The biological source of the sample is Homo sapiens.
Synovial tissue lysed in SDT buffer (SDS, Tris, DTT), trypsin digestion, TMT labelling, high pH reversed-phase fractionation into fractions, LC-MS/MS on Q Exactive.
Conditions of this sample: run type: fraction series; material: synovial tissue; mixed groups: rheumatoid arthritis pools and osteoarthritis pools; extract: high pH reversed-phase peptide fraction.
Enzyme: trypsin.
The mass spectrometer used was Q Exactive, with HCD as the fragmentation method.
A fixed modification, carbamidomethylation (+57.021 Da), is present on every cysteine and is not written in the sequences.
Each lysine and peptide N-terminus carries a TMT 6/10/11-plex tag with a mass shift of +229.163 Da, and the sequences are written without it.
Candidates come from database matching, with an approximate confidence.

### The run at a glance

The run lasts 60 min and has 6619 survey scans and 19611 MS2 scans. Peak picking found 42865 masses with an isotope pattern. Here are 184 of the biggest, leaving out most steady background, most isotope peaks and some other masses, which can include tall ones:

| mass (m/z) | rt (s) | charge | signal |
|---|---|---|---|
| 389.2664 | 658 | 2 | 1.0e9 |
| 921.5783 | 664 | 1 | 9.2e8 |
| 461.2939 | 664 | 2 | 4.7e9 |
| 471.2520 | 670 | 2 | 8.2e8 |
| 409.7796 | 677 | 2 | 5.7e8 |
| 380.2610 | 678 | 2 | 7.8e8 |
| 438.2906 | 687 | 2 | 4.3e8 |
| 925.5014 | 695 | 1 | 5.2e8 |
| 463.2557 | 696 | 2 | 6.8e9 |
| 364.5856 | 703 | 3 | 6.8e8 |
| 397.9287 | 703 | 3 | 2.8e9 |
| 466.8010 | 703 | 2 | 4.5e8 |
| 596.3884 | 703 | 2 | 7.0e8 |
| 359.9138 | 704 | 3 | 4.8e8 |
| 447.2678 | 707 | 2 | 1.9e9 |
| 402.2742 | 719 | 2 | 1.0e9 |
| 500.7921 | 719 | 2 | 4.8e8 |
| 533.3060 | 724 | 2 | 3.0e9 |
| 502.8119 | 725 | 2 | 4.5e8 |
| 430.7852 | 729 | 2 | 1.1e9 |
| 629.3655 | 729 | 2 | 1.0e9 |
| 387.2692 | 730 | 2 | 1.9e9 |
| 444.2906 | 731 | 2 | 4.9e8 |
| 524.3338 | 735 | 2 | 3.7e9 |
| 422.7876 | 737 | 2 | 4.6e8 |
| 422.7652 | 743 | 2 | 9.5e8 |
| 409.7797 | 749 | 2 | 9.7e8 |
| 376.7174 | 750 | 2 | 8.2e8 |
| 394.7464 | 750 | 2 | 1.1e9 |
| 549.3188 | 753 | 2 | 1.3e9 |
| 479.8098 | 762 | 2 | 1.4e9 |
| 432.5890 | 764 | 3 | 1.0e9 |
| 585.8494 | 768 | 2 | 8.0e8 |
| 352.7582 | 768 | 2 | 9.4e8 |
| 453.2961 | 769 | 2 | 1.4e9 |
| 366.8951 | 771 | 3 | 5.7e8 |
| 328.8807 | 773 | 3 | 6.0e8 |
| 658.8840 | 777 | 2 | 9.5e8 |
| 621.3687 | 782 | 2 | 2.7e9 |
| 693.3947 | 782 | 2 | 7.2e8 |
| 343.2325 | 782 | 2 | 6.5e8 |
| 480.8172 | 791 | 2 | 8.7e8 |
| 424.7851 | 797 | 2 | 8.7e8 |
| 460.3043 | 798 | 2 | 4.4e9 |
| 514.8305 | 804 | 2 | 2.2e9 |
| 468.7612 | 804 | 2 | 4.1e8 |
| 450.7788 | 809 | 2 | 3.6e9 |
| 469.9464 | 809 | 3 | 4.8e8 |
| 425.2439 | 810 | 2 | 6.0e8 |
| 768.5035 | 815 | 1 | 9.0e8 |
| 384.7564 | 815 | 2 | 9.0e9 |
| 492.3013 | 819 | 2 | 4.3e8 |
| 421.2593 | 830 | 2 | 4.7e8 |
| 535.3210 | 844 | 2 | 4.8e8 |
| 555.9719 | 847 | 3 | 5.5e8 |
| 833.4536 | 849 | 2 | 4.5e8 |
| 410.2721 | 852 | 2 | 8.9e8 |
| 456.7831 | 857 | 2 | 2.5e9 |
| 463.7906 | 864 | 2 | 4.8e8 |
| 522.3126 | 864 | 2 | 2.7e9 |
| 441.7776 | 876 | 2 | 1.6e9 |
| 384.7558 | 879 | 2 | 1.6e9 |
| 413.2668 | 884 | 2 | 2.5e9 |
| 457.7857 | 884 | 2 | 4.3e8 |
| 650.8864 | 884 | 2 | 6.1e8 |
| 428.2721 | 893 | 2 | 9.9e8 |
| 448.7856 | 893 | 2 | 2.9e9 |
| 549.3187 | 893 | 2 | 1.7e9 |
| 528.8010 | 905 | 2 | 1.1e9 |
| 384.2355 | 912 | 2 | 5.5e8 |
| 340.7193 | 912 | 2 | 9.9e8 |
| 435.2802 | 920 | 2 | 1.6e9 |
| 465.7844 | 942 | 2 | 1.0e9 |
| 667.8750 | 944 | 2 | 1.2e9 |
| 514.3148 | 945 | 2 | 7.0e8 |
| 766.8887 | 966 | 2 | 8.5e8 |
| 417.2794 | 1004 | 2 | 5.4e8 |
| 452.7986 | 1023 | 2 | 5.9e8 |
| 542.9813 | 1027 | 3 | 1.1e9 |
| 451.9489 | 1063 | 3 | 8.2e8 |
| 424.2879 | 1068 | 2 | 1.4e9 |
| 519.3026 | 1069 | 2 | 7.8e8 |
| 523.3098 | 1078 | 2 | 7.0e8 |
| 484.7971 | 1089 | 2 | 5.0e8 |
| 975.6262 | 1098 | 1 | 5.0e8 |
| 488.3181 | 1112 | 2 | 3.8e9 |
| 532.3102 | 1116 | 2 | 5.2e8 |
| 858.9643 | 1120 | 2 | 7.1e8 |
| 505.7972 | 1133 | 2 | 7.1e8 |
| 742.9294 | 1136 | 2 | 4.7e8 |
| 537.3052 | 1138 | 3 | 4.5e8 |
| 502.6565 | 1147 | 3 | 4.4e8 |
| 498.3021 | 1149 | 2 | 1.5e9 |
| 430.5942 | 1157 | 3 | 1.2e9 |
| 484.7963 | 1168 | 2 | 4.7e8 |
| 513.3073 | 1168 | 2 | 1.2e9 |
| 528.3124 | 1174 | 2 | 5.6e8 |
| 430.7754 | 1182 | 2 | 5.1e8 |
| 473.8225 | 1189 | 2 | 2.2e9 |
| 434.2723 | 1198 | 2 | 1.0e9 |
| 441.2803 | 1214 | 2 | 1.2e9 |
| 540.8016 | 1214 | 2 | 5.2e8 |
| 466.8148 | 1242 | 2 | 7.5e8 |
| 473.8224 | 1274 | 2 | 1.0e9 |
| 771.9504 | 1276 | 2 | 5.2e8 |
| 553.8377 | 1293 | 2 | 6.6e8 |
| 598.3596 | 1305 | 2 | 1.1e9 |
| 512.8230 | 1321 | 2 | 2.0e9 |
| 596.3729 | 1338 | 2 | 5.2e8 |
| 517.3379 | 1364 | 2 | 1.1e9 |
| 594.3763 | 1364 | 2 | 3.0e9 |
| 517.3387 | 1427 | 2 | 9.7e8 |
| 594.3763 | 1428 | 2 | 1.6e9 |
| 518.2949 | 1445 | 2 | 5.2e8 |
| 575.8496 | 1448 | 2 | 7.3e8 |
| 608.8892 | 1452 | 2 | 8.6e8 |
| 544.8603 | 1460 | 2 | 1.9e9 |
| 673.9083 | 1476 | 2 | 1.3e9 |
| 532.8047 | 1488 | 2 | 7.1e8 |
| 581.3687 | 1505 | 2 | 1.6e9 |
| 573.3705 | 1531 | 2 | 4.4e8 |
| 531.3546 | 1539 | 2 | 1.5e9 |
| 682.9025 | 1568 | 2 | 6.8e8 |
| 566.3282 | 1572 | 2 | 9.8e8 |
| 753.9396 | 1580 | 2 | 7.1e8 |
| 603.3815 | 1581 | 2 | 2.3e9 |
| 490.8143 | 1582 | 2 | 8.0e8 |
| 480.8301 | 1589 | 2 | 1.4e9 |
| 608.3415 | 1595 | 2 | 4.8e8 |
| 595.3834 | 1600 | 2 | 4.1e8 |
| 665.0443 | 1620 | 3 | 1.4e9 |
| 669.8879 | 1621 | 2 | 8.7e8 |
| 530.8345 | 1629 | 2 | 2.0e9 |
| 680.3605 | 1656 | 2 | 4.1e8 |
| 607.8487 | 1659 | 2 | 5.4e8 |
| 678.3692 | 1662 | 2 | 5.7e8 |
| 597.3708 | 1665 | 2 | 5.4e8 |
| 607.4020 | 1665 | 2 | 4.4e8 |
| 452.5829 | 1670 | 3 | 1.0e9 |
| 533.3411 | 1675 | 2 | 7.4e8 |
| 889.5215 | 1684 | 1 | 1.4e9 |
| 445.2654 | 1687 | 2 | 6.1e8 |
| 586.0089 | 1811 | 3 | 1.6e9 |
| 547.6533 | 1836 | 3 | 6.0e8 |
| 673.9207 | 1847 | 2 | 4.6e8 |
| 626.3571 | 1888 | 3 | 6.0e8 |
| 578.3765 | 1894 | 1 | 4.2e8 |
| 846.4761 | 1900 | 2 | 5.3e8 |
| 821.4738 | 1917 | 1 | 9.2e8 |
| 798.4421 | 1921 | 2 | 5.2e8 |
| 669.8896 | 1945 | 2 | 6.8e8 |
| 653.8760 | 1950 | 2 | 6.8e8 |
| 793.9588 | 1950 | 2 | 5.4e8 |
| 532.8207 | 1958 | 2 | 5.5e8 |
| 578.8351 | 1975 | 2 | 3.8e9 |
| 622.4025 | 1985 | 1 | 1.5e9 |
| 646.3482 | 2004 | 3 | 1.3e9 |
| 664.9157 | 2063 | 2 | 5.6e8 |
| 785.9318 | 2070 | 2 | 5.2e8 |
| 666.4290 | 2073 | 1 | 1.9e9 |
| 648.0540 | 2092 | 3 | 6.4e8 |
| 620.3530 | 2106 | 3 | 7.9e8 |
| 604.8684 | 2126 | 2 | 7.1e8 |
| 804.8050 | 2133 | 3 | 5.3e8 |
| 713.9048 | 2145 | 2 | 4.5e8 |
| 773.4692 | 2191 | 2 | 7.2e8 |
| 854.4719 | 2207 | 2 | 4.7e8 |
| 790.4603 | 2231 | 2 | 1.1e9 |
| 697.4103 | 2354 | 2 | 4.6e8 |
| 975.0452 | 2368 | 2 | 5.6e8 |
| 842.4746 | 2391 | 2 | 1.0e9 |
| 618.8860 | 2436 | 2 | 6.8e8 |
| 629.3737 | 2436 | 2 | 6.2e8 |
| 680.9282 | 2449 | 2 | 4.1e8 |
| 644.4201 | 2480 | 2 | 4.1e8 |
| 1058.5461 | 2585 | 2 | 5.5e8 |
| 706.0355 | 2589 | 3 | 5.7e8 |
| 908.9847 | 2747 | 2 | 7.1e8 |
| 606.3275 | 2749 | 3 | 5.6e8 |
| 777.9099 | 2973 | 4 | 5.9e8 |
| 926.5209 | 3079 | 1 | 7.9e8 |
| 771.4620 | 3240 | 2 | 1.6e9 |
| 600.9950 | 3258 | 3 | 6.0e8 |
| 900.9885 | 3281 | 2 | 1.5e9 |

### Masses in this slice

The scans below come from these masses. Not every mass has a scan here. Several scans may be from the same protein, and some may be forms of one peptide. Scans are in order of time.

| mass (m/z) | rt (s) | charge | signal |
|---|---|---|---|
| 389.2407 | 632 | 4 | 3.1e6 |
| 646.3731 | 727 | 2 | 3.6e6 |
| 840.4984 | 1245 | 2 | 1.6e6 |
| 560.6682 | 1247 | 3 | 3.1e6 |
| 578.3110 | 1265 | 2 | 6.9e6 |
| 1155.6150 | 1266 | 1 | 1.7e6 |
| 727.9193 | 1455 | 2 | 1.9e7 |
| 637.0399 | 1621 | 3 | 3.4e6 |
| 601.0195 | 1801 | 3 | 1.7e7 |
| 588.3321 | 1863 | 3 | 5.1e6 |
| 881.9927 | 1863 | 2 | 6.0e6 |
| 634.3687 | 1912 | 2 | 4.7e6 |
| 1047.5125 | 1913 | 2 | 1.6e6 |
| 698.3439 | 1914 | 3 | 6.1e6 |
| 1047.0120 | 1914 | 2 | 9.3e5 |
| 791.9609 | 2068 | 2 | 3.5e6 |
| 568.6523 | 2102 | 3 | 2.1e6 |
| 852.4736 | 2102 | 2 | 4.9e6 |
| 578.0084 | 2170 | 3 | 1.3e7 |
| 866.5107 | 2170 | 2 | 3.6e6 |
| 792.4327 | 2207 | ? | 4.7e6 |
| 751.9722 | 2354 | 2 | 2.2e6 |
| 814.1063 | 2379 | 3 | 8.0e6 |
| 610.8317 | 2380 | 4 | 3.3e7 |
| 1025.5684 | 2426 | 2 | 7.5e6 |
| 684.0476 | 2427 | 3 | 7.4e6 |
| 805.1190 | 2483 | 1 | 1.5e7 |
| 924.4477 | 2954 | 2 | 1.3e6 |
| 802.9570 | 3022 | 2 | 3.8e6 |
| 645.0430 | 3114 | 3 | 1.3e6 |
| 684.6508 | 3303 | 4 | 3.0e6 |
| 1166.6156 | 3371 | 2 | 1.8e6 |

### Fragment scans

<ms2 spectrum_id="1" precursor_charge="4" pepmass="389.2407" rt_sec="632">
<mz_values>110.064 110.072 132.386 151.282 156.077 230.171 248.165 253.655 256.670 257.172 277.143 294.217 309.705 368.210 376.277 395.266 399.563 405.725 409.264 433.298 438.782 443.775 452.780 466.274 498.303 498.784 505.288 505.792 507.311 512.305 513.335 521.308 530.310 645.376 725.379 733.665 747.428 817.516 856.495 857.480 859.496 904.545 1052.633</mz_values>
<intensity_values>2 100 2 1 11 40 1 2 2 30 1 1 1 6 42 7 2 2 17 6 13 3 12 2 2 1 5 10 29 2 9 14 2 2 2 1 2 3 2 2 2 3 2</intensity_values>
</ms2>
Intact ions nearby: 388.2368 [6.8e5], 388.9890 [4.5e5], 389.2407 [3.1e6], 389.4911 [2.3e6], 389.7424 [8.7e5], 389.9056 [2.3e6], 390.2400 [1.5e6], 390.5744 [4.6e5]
Fragment annotation: 376.277 [y1 +K], 513.335 [y2 +H], 257.172 [y2^2], 294.217 [b1^2 +K], 817.516 [b3 +TE], 409.264 [b3^2], 904.545 [b4 +S], 452.780 [b4^2], 521.308 [b5^2 +H], 443.775 [b4-18^2], 512.305 [b5-18^2], 110.072 [H immonium], 230.171 [whole tag]
Best candidate: KTESHHK, 99%

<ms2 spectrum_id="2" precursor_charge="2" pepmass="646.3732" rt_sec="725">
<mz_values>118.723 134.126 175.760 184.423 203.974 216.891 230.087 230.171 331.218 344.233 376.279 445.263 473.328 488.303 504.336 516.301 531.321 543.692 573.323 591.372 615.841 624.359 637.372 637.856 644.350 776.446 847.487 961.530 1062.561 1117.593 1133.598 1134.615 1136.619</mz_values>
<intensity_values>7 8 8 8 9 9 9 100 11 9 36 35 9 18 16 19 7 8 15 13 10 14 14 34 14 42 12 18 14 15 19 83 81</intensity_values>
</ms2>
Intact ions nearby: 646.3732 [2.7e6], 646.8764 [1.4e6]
Fragment annotation: 376.279 [y1 +K], 504.336 [y3 +GA], 591.372 [y4 +S], 776.446 [y7 +GAG], 847.487 [y8 +A], 961.530 [y9 +N], 331.218 [b1 +T], 445.263 [b2 +N], 516.301 [b3 +A], 573.323 [b4 +G], 644.350 [b5 +A], 488.303 [a3], 637.372 [precursor-18^2], 637.856 [precursor-17^2], 230.171 [whole tag]
Best candidate: TNAGAGSGAK, 99%

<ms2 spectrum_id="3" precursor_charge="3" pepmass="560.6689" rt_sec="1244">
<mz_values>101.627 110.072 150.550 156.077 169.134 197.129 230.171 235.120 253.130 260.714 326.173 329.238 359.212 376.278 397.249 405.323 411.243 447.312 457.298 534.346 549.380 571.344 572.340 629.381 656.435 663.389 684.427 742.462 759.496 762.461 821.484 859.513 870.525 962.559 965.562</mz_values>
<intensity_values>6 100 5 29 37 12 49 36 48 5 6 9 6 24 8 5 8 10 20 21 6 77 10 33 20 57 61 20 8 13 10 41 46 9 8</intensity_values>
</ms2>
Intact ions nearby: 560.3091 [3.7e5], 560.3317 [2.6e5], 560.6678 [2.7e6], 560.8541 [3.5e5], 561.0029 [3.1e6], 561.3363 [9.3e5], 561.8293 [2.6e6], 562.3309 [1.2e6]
Fragment annotation: 376.278 [y1 +K], 447.312 [y2 +A], 534.346 [y3 +S], 663.389 [y4 +E], 762.461 [y5 +V], 859.513 [y6 +P], 329.238 [b1 +V], 457.298 [b2 +Q], 571.344 [b3 +N], 684.427 [b4 +I], 821.484 [b5 +H], 411.243 [b5^2], 656.435 [a4], 169.134 [internal PV-28], 197.129 [internal PV], 235.120 [internal HP], 326.173 [internal PVE], 110.072 [H immonium], 230.171 [whole tag]
Best candidate: VQNIHPVESAK, 99%

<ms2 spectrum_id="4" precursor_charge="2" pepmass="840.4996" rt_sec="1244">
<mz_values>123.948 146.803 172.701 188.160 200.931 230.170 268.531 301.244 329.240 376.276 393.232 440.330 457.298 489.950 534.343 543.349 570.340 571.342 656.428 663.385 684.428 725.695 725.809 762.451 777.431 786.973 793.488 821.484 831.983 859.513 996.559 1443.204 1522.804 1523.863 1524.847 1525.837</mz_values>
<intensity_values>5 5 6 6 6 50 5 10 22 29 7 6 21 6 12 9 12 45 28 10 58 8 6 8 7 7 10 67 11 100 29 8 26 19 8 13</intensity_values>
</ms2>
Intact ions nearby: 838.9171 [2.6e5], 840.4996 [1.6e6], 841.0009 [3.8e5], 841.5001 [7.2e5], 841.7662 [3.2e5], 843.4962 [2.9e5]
Same neutral mass as scan 3, in a different charge state and at about the same time. The peaks in common include scan 3's b3, b4, b5, y1, y3, y4, y5 and y6.
Fragment annotation: 376.276 [y1 +K], 534.343 [y3 +SA], 663.385 [y4 +E], 762.451 [y5 +V], 859.513 [y6 +P], 996.559 [y7 +H], 329.240 [b1 +V], 457.298 [b2 +Q], 571.342 [b3 +N], 684.428 [b4 +I], 821.484 [b5 +H], 301.244 [a1], 543.349 [a3], 656.428 [a4], 793.488 [a5], 831.983 [precursor-17^2], 230.170 [whole tag]
Best candidate: VQNIHPVESAK, 99%

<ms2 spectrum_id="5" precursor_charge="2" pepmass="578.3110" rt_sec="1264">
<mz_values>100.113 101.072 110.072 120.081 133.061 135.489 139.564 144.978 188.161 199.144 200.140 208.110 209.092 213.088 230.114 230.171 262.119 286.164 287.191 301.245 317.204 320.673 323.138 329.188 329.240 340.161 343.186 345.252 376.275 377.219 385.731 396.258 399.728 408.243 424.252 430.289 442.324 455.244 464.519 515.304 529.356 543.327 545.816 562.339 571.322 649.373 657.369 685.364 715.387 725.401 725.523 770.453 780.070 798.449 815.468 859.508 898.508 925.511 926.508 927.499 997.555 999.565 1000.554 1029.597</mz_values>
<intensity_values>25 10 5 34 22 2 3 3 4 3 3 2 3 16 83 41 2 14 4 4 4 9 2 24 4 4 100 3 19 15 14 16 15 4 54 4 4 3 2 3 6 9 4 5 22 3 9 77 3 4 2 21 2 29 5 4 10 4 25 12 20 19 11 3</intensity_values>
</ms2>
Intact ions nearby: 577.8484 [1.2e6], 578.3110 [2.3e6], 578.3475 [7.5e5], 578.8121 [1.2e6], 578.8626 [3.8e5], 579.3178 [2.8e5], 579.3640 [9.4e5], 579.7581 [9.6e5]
Fragment annotation: 133.061 [y1 +N], 230.114 [y2 +P], 287.191 [b1 +G], 424.252 [b2 +H], 571.322 [b3 +F], 685.364 [b4 +N], 343.186 [b4^2], 798.449 [b5 +I], 399.728 [b5^2], 926.508 [b6 +Q], 213.088 [y2-17], 340.161 [y3-18], 455.244 [b6-17^2], 396.258 [a2], 543.327 [a3], 657.369 [a4], 770.453 [a5], 898.508 [a6], 262.119 [internal FN], 101.072 [Q immonium], 110.072 [H immonium], 120.081 [F immonium], 230.171 [whole tag]
Best candidate: GHFNIQPN, 99%

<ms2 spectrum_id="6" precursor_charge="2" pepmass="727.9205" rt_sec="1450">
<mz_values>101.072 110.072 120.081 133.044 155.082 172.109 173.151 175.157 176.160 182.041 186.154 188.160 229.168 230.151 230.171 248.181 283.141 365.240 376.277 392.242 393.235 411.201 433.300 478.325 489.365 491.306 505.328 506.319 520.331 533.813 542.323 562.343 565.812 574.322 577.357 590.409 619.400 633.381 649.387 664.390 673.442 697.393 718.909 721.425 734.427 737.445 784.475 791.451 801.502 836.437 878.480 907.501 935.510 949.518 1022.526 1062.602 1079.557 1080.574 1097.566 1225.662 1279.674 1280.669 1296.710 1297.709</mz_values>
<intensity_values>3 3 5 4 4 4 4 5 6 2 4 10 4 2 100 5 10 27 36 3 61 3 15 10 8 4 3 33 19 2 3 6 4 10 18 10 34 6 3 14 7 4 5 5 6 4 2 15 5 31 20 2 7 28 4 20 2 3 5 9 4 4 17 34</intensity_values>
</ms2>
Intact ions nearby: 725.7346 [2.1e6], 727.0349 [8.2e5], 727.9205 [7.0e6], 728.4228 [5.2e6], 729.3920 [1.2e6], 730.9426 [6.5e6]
Fragment annotation: 376.277 [y1 +K], 619.400 [y3 +RS], 734.427 [y4 +D], 791.451 [y5 +G], 878.480 [y6 +S], 949.518 [y7 +A], 1062.602 [y8 +L], 393.235 [b1 +Y], 506.319 [b2 +L], 577.357 [b3 +A], 664.390 [b4 +S], 836.437 [b6 +GD], 1079.557 [b8 +RS], 365.240 [a1], 478.325 [a2], 718.909 [precursor-18^2]
Best candidate: YLASGDRSK, 90%

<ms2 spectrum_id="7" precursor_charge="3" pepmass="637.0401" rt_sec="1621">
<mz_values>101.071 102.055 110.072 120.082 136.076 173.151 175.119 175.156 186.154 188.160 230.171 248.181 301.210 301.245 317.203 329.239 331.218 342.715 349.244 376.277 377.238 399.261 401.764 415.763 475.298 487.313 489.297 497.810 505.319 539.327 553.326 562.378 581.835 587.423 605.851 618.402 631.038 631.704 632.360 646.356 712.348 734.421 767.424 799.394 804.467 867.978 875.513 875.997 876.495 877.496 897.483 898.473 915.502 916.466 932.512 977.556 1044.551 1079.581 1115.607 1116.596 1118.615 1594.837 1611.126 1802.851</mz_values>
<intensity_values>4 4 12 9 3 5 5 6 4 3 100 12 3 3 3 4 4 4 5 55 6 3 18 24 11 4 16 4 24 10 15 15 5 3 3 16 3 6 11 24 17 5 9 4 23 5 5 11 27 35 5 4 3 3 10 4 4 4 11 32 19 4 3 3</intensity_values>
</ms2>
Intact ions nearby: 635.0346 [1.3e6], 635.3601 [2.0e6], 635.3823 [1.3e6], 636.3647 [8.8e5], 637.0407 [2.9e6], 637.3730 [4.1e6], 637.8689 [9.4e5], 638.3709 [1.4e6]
Fragment annotation: 376.277 [y1 +K], 505.319 [y2 +E], 618.402 [y3 +L], 804.467 [y5 +GE], 932.512 [y6 +Q], 1079.581 [y7 +F], 587.423 [b1 +K], 415.763 [b3^2 +NE], 489.297 [b4^2 +F], 553.326 [b5^2 +Q], 581.835 [b6^2 +G], 646.356 [b7^2 +E], 767.424 [b9^2 +LE], 487.313 [y2-18], 915.502 [y6-17], 631.038 [precursor-18^3], 101.071 [Q immonium], 102.055 [E immonium], 120.082 [F immonium], 230.171 [whole tag]
Best candidate: KNEFQGELEK, 99%

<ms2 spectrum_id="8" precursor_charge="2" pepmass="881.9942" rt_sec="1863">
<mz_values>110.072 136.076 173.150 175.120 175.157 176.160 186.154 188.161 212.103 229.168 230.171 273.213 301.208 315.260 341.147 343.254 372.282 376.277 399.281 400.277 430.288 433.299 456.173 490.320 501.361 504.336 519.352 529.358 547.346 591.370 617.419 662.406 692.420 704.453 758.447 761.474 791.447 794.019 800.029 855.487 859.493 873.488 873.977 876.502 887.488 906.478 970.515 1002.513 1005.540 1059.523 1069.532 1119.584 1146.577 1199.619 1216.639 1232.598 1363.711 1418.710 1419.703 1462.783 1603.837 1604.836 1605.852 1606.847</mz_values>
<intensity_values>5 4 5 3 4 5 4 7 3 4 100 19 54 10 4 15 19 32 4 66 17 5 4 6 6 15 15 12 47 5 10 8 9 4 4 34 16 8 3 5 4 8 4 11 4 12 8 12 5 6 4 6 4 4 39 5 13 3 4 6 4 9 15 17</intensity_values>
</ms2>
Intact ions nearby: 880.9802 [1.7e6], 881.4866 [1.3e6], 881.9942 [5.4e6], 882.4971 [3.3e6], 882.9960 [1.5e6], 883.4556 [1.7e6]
Fragment annotation: 376.277 [y1 +K], 504.336 [y2 +Q], 617.419 [y3 +L], 704.453 [y4 +S], 761.474 [y5 +G], 876.502 [y6 +D], 1005.540 [y7 +E], 1119.584 [y8 +N], 1216.639 [y9 +P], 1363.711 [y10 +F], 1462.783 [y11 +V], 301.208 [b1 +A], 400.277 [b2 +V], 547.346 [b3 +F], 758.447 [b5 +PN], 887.488 [b6 +E], 1002.513 [b7 +D], 1146.577 [b9 +GS], 1199.619 [y9-17], 273.213 [a1], 372.282 [a2], 519.352 [a3], 859.493 [a6], 873.488 [precursor-17^2], 212.103 [internal PN], 341.147 [internal PNE], 456.173 [internal PNED], 230.171 [whole tag]
Best candidate: AVFPNEDGSLQK, 99%

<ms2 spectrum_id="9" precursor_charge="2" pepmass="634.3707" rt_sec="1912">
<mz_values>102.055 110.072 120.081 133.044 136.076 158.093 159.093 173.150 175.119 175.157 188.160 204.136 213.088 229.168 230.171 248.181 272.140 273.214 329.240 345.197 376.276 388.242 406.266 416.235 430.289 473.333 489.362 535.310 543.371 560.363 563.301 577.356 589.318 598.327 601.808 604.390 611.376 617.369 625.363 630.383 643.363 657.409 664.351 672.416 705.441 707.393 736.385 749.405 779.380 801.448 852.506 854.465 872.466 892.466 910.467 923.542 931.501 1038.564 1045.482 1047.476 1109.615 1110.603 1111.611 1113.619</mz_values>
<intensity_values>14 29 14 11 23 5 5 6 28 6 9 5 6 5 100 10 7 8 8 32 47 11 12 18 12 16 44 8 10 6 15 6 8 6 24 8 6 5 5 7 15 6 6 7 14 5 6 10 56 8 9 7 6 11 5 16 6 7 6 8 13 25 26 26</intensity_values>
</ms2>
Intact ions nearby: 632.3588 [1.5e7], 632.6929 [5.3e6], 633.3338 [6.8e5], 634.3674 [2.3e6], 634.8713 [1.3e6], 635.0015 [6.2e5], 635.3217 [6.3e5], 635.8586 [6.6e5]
Fragment annotation: 376.276 [y1 +K], 489.362 [y2 +L], 604.390 [y3 +D], 705.441 [y4 +T], 852.506 [y5 +F], 416.235 [b2 +GE], 563.301 [b3 +F], 664.351 [b4 +T], 779.380 [b5 +D], 892.466 [b6 +L], 388.242 [a2], 535.310 [a3], 625.363 [precursor-18^2], 102.055 [E immonium], 120.081 [F immonium], 230.171 [whole tag]
Best candidate: GEFTDLK, 95%

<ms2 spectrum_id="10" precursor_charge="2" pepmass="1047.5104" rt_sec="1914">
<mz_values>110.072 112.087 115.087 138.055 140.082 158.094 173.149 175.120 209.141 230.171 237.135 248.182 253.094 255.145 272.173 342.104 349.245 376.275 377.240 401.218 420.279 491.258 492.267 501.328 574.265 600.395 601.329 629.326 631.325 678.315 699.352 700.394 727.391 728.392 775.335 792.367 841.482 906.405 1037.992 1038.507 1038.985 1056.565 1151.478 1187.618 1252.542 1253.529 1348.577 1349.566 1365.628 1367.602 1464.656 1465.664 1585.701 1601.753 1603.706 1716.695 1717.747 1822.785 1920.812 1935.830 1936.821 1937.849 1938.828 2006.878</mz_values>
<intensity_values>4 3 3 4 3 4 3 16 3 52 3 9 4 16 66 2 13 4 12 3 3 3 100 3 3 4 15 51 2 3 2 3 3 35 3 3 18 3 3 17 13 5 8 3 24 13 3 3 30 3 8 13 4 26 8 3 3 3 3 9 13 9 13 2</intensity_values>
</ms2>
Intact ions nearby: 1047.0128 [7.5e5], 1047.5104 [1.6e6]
Fragment annotation: 175.120 [y1 +R], 272.173 [y2 +P], 401.218 [y3 +E], 678.315 [y5 +NY], 792.367 [y6 +N], 906.405 [y7 +N], 1252.542 [y10 +TNM], 1365.628 [y11 +I], 1601.753 [y13 +HV], 377.240 [b1 +F], 492.267 [b2 +D], 629.326 [b3 +H], 728.392 [b4 +V], 841.482 [b5 +I], 1056.565 [b7 +TN], 1187.618 [b8 +M], 158.094 [y1-17], 255.145 [y2-17], 775.335 [y6-17], 699.352 [b10-18^2], 349.245 [a1], 601.329 [a3], 1038.507 [precursor-17^2], 209.141 [internal HV-28], 237.135 [internal HV], 253.094 [internal DH], 110.072 [H immonium], 112.087 [R-17 immonium], 230.171 [whole tag]
Best candidate: FDHVITNMNNNYEPR picked at isotope +1, 99%

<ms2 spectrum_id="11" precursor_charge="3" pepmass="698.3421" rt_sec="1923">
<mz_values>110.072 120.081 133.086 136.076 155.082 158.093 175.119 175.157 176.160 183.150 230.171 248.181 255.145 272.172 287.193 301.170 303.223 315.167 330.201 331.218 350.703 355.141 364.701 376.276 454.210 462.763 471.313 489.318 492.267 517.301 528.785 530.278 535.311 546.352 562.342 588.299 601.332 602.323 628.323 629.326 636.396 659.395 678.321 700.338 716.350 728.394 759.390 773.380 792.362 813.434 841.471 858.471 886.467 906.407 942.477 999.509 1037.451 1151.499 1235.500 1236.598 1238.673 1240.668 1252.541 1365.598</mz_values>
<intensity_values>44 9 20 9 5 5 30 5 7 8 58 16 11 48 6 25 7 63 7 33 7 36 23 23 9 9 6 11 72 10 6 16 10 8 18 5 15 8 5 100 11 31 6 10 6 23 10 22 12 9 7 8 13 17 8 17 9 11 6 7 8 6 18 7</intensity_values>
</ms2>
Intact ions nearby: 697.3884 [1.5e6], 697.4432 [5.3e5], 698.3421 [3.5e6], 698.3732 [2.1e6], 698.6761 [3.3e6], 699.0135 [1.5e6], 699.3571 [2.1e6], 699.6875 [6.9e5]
Fragment annotation: 175.119 [y1 +R], 272.172 [y2 +P], 678.321 [y5 +NYE], 792.362 [y6 +N], 906.407 [y7 +N], 1037.451 [y8 +M], 1151.499 [y9 +N], 1252.541 [y10 +T], 492.267 [b2 +FD], 629.326 [b3 +H], 315.167 [b3^2], 728.394 [b4 +V], 364.701 [b4^2], 841.471 [b5 +I], 528.785 [b7^2 +TN], 158.093 [y1-17], 255.145 [y2-17], 462.763 [b6-18^2], 601.332 [a3], 110.072 [H immonium], 120.081 [F immonium], 136.076 [Y immonium], 230.171 [whole tag]
Best candidate: FDHVITNMNNNYEPR, 99%

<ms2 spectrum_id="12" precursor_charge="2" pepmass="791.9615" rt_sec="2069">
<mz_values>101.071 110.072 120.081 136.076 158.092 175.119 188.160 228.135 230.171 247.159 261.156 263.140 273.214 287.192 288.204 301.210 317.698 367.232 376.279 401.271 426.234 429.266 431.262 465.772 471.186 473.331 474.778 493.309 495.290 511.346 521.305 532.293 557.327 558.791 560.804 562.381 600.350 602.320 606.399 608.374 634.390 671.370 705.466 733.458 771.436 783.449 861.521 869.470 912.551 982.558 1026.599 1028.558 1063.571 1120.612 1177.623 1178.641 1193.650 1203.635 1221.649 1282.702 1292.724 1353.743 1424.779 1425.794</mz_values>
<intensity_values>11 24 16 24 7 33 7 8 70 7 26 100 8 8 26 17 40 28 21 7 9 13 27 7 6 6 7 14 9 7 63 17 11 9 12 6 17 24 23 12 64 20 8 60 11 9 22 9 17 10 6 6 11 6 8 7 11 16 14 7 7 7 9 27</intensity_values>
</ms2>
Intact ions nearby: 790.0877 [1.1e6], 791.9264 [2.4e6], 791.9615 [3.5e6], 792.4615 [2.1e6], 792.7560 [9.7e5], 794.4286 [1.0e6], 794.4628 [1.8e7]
Fragment annotation: 175.119 [y1 +R], 288.204 [y2 +L], 912.551 [y8], 1026.599 [y9 +N], 301.210 [b1 +A], 429.266 [b2 +Q], 557.327 [b3 +Q], 671.370 [b4 +N], 869.470 [b6 +PT], 982.558 [b7 +L], 158.092 [y1-17], 273.214 [a1], 401.271 [a2], 783.449 [precursor-17^2], 101.071 [Q immonium], 230.171 [whole tag]
Best candidate: AQQNPTLLAELR, 99%

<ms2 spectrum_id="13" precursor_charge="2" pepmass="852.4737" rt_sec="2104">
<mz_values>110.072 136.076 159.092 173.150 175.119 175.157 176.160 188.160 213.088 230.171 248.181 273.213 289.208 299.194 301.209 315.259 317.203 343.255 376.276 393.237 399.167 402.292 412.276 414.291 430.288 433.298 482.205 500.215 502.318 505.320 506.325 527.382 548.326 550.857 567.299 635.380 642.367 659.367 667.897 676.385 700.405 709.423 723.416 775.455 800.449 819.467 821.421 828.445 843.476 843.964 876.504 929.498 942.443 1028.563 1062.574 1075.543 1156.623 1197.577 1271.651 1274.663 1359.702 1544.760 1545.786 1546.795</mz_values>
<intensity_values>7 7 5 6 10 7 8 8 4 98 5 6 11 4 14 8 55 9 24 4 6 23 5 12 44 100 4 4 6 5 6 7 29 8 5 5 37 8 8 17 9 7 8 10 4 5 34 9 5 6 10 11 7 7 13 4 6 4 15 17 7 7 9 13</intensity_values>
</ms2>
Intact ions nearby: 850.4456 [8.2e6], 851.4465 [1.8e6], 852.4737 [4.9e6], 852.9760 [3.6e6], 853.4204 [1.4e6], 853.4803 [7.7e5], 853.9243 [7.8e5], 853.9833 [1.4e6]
Fragment annotation: 376.276 [y1 +K], 433.298 [y2 +G], 548.326 [y3 +N[Deamidated]], 676.385 [y4 +Q], 775.455 [y5 +V], 876.504 [y6 +T], 1062.574 [y7 +W], 1274.663 [y9 +PD], 317.203 [b1 +S], 430.288 [b2 +L], 642.367 [b4 +PD], 828.445 [b5 +W], 929.498 [b6 +T], 1028.563 [b7 +V], 1156.623 [b8 +Q], 1271.651 [b9 +N[Deamidated]], 412.276 [b2-18], 289.208 [a1], 402.292 [a2], 800.449 [a5], 843.476 [precursor-18^2], 843.964 [precursor-17^2], 213.088 [internal PD], 399.167 [internal PDW], 500.215 [internal PDWT], 159.092 [W immonium], 230.171 [whole tag]
Best candidate: SLPDWTVQN[Deamidated]GK, 99%

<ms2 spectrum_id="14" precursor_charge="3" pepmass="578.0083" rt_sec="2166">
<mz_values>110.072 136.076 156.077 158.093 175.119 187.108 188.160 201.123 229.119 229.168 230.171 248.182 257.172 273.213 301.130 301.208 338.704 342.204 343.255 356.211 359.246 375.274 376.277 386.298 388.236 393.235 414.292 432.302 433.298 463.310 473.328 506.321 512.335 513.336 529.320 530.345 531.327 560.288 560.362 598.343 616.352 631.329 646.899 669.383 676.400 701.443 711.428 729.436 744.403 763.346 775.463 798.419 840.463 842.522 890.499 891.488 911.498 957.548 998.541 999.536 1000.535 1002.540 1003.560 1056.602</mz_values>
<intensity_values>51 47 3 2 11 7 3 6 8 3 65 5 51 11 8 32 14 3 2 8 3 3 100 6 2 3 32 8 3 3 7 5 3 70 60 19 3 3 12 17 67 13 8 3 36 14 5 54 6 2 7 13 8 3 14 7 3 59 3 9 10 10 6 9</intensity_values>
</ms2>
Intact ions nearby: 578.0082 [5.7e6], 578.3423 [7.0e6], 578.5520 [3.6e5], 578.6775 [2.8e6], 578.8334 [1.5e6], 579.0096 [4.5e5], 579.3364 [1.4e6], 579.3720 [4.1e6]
Fragment annotation: 376.277 [y1 +K], 513.336 [y2 +H], 257.172 [y2^2], 676.400 [y3 +Y], 338.704 [y3^2], 775.463 [y4 +V], 388.236 [y4^2], 890.499 [y5 +D], 301.208 [b1 +A], 414.292 [b2 +L], 529.320 [b3 +N[Deamidated]], 616.352 [b4 +S], 729.436 [b5 +I], 842.522 [b6 +I], 957.548 [b7 +D], 359.246 [y1-17], 598.343 [b4-18], 711.428 [b5-18], 273.213 [a1], 386.298 [a2], 701.443 [a5], 201.123 [internal SI], 229.119 [internal LN[Deamidated]], 301.130 [internal YH], 342.204 [internal IID], 110.072 [H immonium], 136.076 [Y immonium], 230.171 [whole tag]
Best candidate: ALN[Deamidated]SIIDVYHK, 99%

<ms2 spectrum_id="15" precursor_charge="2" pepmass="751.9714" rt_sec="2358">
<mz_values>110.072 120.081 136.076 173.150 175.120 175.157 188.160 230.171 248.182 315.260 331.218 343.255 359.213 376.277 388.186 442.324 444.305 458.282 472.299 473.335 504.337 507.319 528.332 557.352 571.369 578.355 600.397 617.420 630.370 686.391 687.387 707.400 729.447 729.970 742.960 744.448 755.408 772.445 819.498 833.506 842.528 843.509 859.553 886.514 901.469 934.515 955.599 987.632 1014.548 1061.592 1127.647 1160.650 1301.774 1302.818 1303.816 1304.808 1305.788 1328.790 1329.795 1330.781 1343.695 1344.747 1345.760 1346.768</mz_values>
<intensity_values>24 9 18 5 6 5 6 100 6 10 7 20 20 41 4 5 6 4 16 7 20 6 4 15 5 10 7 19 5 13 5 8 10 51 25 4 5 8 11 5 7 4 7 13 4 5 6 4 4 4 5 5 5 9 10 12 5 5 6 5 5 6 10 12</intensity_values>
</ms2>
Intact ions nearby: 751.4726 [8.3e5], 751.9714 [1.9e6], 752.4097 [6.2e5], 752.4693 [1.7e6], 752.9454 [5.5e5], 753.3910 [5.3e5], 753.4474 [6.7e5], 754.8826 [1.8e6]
Fragment annotation: 376.277 [y1 +K], 504.337 [y2 +Q], 617.420 [y3 +I], 343.255 [b1 +L], 442.324 [b2 +V], 557.352 [b3 +D], 886.514 [b6 +ITD], 1127.647 [b8 +IQ], 600.397 [y3-17], 315.260 [a1], 742.960 [precursor-18^2], 230.171 [whole tag]
Best candidate: LVDITDIQK, 90%

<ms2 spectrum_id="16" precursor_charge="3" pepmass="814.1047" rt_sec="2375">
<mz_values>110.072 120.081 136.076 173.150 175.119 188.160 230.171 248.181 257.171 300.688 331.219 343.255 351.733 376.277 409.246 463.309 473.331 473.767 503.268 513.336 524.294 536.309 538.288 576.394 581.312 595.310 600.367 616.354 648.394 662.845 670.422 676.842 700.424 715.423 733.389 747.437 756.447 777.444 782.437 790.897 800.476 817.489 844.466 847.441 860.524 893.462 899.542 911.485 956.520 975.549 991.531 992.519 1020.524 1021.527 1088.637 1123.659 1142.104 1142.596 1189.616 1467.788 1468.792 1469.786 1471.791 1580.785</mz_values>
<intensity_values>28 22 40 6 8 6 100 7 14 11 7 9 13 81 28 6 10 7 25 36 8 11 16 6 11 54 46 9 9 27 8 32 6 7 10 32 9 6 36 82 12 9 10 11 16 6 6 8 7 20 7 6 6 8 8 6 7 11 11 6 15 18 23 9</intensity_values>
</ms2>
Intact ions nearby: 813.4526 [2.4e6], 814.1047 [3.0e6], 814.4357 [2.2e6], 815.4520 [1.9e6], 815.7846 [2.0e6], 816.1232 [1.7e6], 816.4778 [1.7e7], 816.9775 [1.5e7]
Fragment annotation: 376.277 [y1 +K], 513.336 [y2 +H], 257.171 [y2^2], 600.367 [y3 +S], 300.688 [y3^2], 747.437 [y4 +F], 860.524 [y5 +L], 975.549 [y6 +D], 1088.637 [y7 +L], 351.733 [b2^2 +KD], 817.489 [b3 +D], 409.246 [b3^2], 473.767 [b4^2 +E], 538.288 [b5^2 +E], 1189.616 [b6 +N], 595.310 [b6^2], 676.842 [b7^2 +Y], 733.389 [b8^2 +L], 1580.785 [b9 +D], 790.897 [b9^2], 847.441 [b10^2 +L], 536.309 [y7-17^2], 110.072 [H immonium], 120.081 [F immonium], 136.076 [Y immonium], 230.171 [whole tag]
Best candidate: KDDEENYLDLFSHK, 99%

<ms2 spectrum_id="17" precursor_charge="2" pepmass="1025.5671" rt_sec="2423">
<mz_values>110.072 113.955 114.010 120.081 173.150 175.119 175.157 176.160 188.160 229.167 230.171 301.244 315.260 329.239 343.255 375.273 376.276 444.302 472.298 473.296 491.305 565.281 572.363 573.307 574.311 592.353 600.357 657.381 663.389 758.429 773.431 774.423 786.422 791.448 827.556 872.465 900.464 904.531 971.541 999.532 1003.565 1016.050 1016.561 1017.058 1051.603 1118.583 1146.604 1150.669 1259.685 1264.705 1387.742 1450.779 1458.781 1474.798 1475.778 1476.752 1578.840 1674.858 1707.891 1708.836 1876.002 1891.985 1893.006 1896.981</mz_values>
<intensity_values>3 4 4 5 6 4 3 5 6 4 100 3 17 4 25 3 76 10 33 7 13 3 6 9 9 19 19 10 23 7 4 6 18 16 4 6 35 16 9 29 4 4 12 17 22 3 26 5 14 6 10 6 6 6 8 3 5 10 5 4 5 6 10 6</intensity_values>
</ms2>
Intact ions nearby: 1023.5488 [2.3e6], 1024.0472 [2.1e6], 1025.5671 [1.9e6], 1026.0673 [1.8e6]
Fragment annotation: 376.276 [y1 +K], 491.305 [y2 +D], 592.353 [y3 +T], 663.389 [y4 +A], 791.448 [y5 +Q], 904.531 [y6 +L], 1051.603 [y7 +F], 1150.669 [y8 +V], 1264.705 [y9 +N], 1450.779 [y11 +GE], 1578.840 [y12 +Q], 1707.891 [y13 +E], 343.255 [b1 +L], 472.298 [b2 +E], 600.357 [b3 +Q], 657.381 [b4 +G], 786.422 [b5 +E], 900.464 [b6 +N], 999.532 [b7 +V], 1146.604 [b8 +F], 1259.685 [b9 +L], 1387.742 [b10 +Q], 1458.781 [b11 +A], 1674.858 [b13 +TD], 473.296 [y2-18], 773.431 [y5-18], 774.423 [y5-17], 315.260 [a1], 444.302 [a2], 572.363 [a3], 758.429 [a5], 872.465 [a6], 971.541 [a7], 1016.561 [precursor-18^2], 1017.058 [precursor-17^2], 120.081 [F immonium], 230.171 [whole tag]
Best candidate: LEQGENVFLQATDK, 99%

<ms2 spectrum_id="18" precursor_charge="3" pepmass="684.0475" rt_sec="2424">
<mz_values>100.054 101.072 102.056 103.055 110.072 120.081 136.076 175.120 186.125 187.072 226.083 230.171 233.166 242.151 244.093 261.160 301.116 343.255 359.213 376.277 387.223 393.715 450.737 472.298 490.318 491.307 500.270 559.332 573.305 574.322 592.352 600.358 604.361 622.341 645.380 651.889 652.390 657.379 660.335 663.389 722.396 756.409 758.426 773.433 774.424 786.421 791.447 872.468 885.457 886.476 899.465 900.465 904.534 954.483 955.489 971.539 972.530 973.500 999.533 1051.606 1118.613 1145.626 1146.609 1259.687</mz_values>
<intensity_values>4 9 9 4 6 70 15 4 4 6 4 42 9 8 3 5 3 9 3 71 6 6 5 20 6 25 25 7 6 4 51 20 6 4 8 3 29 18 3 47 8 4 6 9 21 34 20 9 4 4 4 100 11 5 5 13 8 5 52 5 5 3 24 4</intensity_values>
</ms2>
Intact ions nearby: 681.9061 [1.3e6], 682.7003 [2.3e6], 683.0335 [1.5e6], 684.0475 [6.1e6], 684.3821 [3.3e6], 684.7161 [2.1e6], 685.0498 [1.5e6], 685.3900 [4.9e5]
Same neutral mass as scan 17, at another charge and at about the same time. Shared peaks include scan 17's b9, y1, y2, y3, y4, y5, y6 and y7.
Fragment annotation: 376.277 [y1 +K], 491.307 [y2 +D], 592.352 [y3 +T], 663.389 [y4 +A], 791.447 [y5 +Q], 904.534 [y6 +L], 1051.606 [y7 +F], 343.255 [b1 +L], 472.298 [b2 +E], 600.358 [b3 +Q], 657.379 [b4 +G], 786.421 [b5 +E], 900.465 [b6 +N], 999.533 [b7 +V], 1146.609 [b8 +F], 1259.687 [b9 +L], 645.380 [y4-18], 773.433 [y5-18], 774.424 [y5-17], 387.223 [y5-18^2], 758.426 [a5], 872.468 [a6], 971.539 [a7], 1118.613 [a8], 187.072 [internal GE], 226.083 [internal EN-18], 233.166 [internal FL-28], 242.151 [internal LQ], 244.093 [internal EN], 261.160 [internal FL], 301.116 [internal GEN], 101.072 [Q immonium], 102.056 [E immonium], 120.081 [F immonium], 230.171 [whole tag]
Best candidate: LEQGENVFLQATDK, 99%

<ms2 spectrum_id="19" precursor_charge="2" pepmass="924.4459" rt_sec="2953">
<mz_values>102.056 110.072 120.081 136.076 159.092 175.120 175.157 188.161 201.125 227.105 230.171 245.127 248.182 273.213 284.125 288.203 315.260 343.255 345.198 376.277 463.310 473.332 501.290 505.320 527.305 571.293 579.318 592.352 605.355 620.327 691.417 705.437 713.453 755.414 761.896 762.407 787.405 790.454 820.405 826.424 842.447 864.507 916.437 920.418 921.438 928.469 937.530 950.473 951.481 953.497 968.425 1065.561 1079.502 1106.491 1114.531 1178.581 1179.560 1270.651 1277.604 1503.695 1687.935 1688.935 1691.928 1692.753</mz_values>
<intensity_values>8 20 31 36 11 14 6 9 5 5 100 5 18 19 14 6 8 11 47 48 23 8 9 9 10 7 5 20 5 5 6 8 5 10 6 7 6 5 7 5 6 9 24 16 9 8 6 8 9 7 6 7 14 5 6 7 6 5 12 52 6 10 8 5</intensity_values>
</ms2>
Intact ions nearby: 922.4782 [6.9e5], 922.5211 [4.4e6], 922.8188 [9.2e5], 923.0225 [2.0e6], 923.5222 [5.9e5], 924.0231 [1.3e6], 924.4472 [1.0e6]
Fragment annotation: 175.120 [y1 +R], 928.469 [y7], 1114.531 [y9 +GE], 1277.604 [y10 +Y], 1503.695 [y12 +PE], 345.198 [b1 +D], 571.293 [b3 +PE], 920.418 [b6 +YGE], 1106.491 [b7 +W], 245.127 [y2-17], 102.056 [E immonium], 120.081 [F immonium], 136.076 [Y immonium], 159.092 [W immonium], 230.171 [whole tag]
Best candidate: DPEYGEWFGYLSR, 99%

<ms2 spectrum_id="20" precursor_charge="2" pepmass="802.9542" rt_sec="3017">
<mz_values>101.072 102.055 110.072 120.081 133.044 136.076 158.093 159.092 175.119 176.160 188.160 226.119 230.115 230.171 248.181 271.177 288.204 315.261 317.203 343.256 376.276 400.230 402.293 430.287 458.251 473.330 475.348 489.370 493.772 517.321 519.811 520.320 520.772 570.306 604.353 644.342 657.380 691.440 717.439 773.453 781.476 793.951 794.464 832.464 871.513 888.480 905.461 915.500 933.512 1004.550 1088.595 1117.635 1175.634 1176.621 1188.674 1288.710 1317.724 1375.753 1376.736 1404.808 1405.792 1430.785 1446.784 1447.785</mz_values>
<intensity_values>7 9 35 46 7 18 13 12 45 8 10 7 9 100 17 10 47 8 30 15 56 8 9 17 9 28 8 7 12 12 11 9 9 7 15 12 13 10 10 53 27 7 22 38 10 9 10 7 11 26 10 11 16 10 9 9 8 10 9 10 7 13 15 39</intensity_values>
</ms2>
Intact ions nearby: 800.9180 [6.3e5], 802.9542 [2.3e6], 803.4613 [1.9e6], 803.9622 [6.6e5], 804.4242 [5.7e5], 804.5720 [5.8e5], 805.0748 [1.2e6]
Fragment annotation: 175.119 [y1 +R], 288.204 [y2 +L], 773.453 [y7], 888.480 [y8 +D], 1088.595 [y10 +SL], 1175.634 [y11 +S], 1288.710 [y12 +L], 317.203 [b1 +S], 430.287 [b2 +L], 517.321 [b3 +S], 604.353 [b4 +S], 717.439 [b5 +L], 832.464 [b6 +D], 933.512 [b7 +T], 1004.550 [b8 +A], 1117.635 [b9 +L], 1188.674 [b10 +A], 1317.724 [b11 +E], 1430.785 [b12 +L], 158.093 [y1-17], 271.177 [y2-17], 915.500 [b7-18], 402.293 [a2], 793.951 [precursor-18^2], 102.055 [E immonium], 230.171 [whole tag]
Best candidate: SLSSLDTALAELR, 90%

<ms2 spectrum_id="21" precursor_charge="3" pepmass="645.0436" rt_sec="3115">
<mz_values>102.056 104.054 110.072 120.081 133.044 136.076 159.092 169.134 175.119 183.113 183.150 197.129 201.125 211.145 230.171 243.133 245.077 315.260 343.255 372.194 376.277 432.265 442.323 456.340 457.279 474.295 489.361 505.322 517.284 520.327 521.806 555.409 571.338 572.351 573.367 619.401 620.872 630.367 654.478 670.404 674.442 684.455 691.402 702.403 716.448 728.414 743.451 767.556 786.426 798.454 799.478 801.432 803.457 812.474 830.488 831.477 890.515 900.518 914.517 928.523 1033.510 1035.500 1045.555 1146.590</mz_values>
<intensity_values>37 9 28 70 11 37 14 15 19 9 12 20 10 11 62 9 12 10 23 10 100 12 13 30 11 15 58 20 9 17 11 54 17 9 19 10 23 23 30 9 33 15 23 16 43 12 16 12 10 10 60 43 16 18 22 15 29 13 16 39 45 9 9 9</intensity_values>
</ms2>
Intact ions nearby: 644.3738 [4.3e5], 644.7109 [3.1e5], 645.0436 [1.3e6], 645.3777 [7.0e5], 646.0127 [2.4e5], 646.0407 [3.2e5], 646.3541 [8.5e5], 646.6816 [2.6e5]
Fragment annotation: 376.277 [y1 +K], 489.361 [y2 +L], 674.442 [y4 +GQ], 343.255 [b1 +L], 474.295 [b2 +M], 573.367 [b3 +V], 702.403 [b4 +E], 1033.510 [b7 +ESD], 1146.590 [b8 +L], 315.260 [a1], 102.056 [E immonium], 104.054 [M immonium], 230.171 [whole tag]
Best candidate: LMVEESDLLGQLK, 99%

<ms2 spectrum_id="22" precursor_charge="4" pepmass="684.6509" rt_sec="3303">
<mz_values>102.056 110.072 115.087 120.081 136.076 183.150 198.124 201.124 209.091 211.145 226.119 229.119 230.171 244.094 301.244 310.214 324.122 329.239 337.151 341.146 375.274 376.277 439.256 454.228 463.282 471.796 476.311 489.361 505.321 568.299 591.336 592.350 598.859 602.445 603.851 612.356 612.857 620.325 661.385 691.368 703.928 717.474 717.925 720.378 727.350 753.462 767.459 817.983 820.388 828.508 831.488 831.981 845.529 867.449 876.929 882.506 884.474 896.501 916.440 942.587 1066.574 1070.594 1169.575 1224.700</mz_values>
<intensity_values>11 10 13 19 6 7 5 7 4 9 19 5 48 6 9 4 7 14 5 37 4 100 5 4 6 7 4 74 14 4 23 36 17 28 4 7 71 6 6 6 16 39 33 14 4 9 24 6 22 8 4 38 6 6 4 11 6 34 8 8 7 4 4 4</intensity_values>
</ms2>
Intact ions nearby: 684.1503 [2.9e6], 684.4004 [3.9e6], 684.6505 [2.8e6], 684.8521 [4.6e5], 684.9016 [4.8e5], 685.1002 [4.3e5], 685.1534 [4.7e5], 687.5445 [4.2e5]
Fragment annotation: nothing assigned
Best candidate: none found

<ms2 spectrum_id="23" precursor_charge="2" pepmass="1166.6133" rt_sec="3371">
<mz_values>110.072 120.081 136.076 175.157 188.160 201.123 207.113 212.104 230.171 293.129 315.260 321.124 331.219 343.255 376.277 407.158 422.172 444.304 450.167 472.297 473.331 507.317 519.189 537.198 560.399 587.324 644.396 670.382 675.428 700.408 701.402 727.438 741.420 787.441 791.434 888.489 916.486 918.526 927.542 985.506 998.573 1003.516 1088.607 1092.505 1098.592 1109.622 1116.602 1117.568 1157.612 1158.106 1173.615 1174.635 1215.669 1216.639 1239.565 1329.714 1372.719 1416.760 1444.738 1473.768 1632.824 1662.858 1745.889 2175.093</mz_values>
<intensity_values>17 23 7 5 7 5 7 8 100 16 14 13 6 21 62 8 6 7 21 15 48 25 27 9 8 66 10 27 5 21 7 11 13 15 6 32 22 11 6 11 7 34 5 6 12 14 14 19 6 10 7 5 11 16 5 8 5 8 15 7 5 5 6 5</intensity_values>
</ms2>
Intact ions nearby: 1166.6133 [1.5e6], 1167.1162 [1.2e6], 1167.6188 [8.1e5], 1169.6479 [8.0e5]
Fragment annotation: 376.277 [y1 +K], 507.317 [y2 +M], 670.382 [y3 +Y], 741.420 [y4 +A], 888.489 [y5 +F], 1117.568 [y7 +ND], 1216.639 [y8 +V], 1416.760 [y10 +SI], 1632.824 [y12 +SE], 1745.889 [y13 +L], 343.255 [b1 +L], 472.297 [b2 +E], 587.324 [b3 +D], 700.408 [b4 +L], 787.441 [b5 +S], 916.486 [b6 +E], 1003.516 [b7 +S], 1116.602 [b8 +I], 1215.669 [b9 +V], 1329.714 [b10 +N], 1444.738 [b11 +D], 1662.858 [b13 +FA], 985.506 [b7-18], 1098.592 [b8-18], 315.260 [a1], 444.304 [a2], 1088.607 [a8], 1157.612 [precursor-18^2], 1158.106 [precursor-17^2], 201.123 [internal LS], 120.081 [F immonium], 136.076 [Y immonium], 230.171 [whole tag]
Best candidate: LEDLSESIVNDFAYMK, 99%

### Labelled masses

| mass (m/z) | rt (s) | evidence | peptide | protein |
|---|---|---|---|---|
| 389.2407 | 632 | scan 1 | KTESHHK | H2AC4 (or a close relative) |
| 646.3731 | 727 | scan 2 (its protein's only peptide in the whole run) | TNAGAGSGAK | ARMCX1 (rests on one peptide) |
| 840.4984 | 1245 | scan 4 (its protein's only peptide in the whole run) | VQNIHPVESAK | NUCB2 (rests on one peptide) |
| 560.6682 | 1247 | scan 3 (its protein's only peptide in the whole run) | VQNIHPVESAK | NUCB2 (rests on one peptide) |
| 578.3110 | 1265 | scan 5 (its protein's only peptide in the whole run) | GHFNIQPN | CYB5R1 (rests on one peptide) |
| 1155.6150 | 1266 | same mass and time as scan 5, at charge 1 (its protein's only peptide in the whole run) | GHFNIQPN | CYB5R1 (rests on one peptide) |
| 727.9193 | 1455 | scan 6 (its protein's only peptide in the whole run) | YLASGDRSK | RRP9 (rests on one peptide) |
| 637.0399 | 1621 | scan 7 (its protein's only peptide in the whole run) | KNEFQGELEK | GOLM1 (rests on one peptide) |
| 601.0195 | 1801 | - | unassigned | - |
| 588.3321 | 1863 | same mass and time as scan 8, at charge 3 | AVFPNEDGSLQK | HEBP1 |
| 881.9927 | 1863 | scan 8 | AVFPNEDGSLQK | HEBP1 |
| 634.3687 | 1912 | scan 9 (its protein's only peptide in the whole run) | GEFTDLK | ZW10 (rests on one peptide) |
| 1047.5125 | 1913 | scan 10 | FDHVITNMNNNYEPR picked at isotope +1 | C1QB |
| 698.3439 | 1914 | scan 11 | FDHVITNMNNNYEPR | C1QB |
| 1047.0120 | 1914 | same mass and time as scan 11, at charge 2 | FDHVITNMNNNYEPR | C1QB |
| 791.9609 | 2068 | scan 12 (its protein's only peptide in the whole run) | AQQNPTLLAELR | DTNA (or a close relative) (rests on one peptide) |
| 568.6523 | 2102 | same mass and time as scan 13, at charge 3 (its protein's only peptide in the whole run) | SLPDWTVQN[Deamidated]GK | PECAM1 (rests on one peptide) |
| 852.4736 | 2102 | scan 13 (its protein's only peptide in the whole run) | SLPDWTVQN[Deamidated]GK | PECAM1 (rests on one peptide) |
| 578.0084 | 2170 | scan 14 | ALN[Deamidated]SIIDVYHK | S100A8 |
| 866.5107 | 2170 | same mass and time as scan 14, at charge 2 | ALN[Deamidated]SIIDVYHK | S100A8 |
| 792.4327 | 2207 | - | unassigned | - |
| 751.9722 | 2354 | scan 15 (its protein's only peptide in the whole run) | LVDITDIQK | GRAMD4 (rests on one peptide) |
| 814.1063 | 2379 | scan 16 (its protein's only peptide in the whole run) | KDDEENYLDLFSHK | KHDRBS1 (rests on one peptide) |
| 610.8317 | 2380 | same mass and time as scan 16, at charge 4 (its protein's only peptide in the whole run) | KDDEENYLDLFSHK | KHDRBS1 (rests on one peptide) |
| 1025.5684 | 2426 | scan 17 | LEQGENVFLQATDK | C1QB |
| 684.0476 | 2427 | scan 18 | LEQGENVFLQATDK | C1QB |
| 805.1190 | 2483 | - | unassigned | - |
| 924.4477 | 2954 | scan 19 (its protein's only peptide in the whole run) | DPEYGEWFGYLSR | RENBP (rests on one peptide) |
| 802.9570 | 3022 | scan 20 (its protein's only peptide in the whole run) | SLSSLDTALAELR | BARGIN (or a close relative) (rests on one peptide) |
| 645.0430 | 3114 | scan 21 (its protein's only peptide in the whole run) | LMVEESDLLGQLK | TUBGCP4 (rests on one peptide) |
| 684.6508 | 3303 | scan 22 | unassigned | - |
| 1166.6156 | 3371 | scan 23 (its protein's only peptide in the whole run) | LEDLSESIVNDFAYMK | TMED10 (rests on one peptide) |

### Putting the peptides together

- Scans 10, 11, 17 and 18: 2 peptides of Complement C1q subcomponent subunit B (C1QB, P02746). These scans cover residues 142-156 and 216-229 of its 253 residues.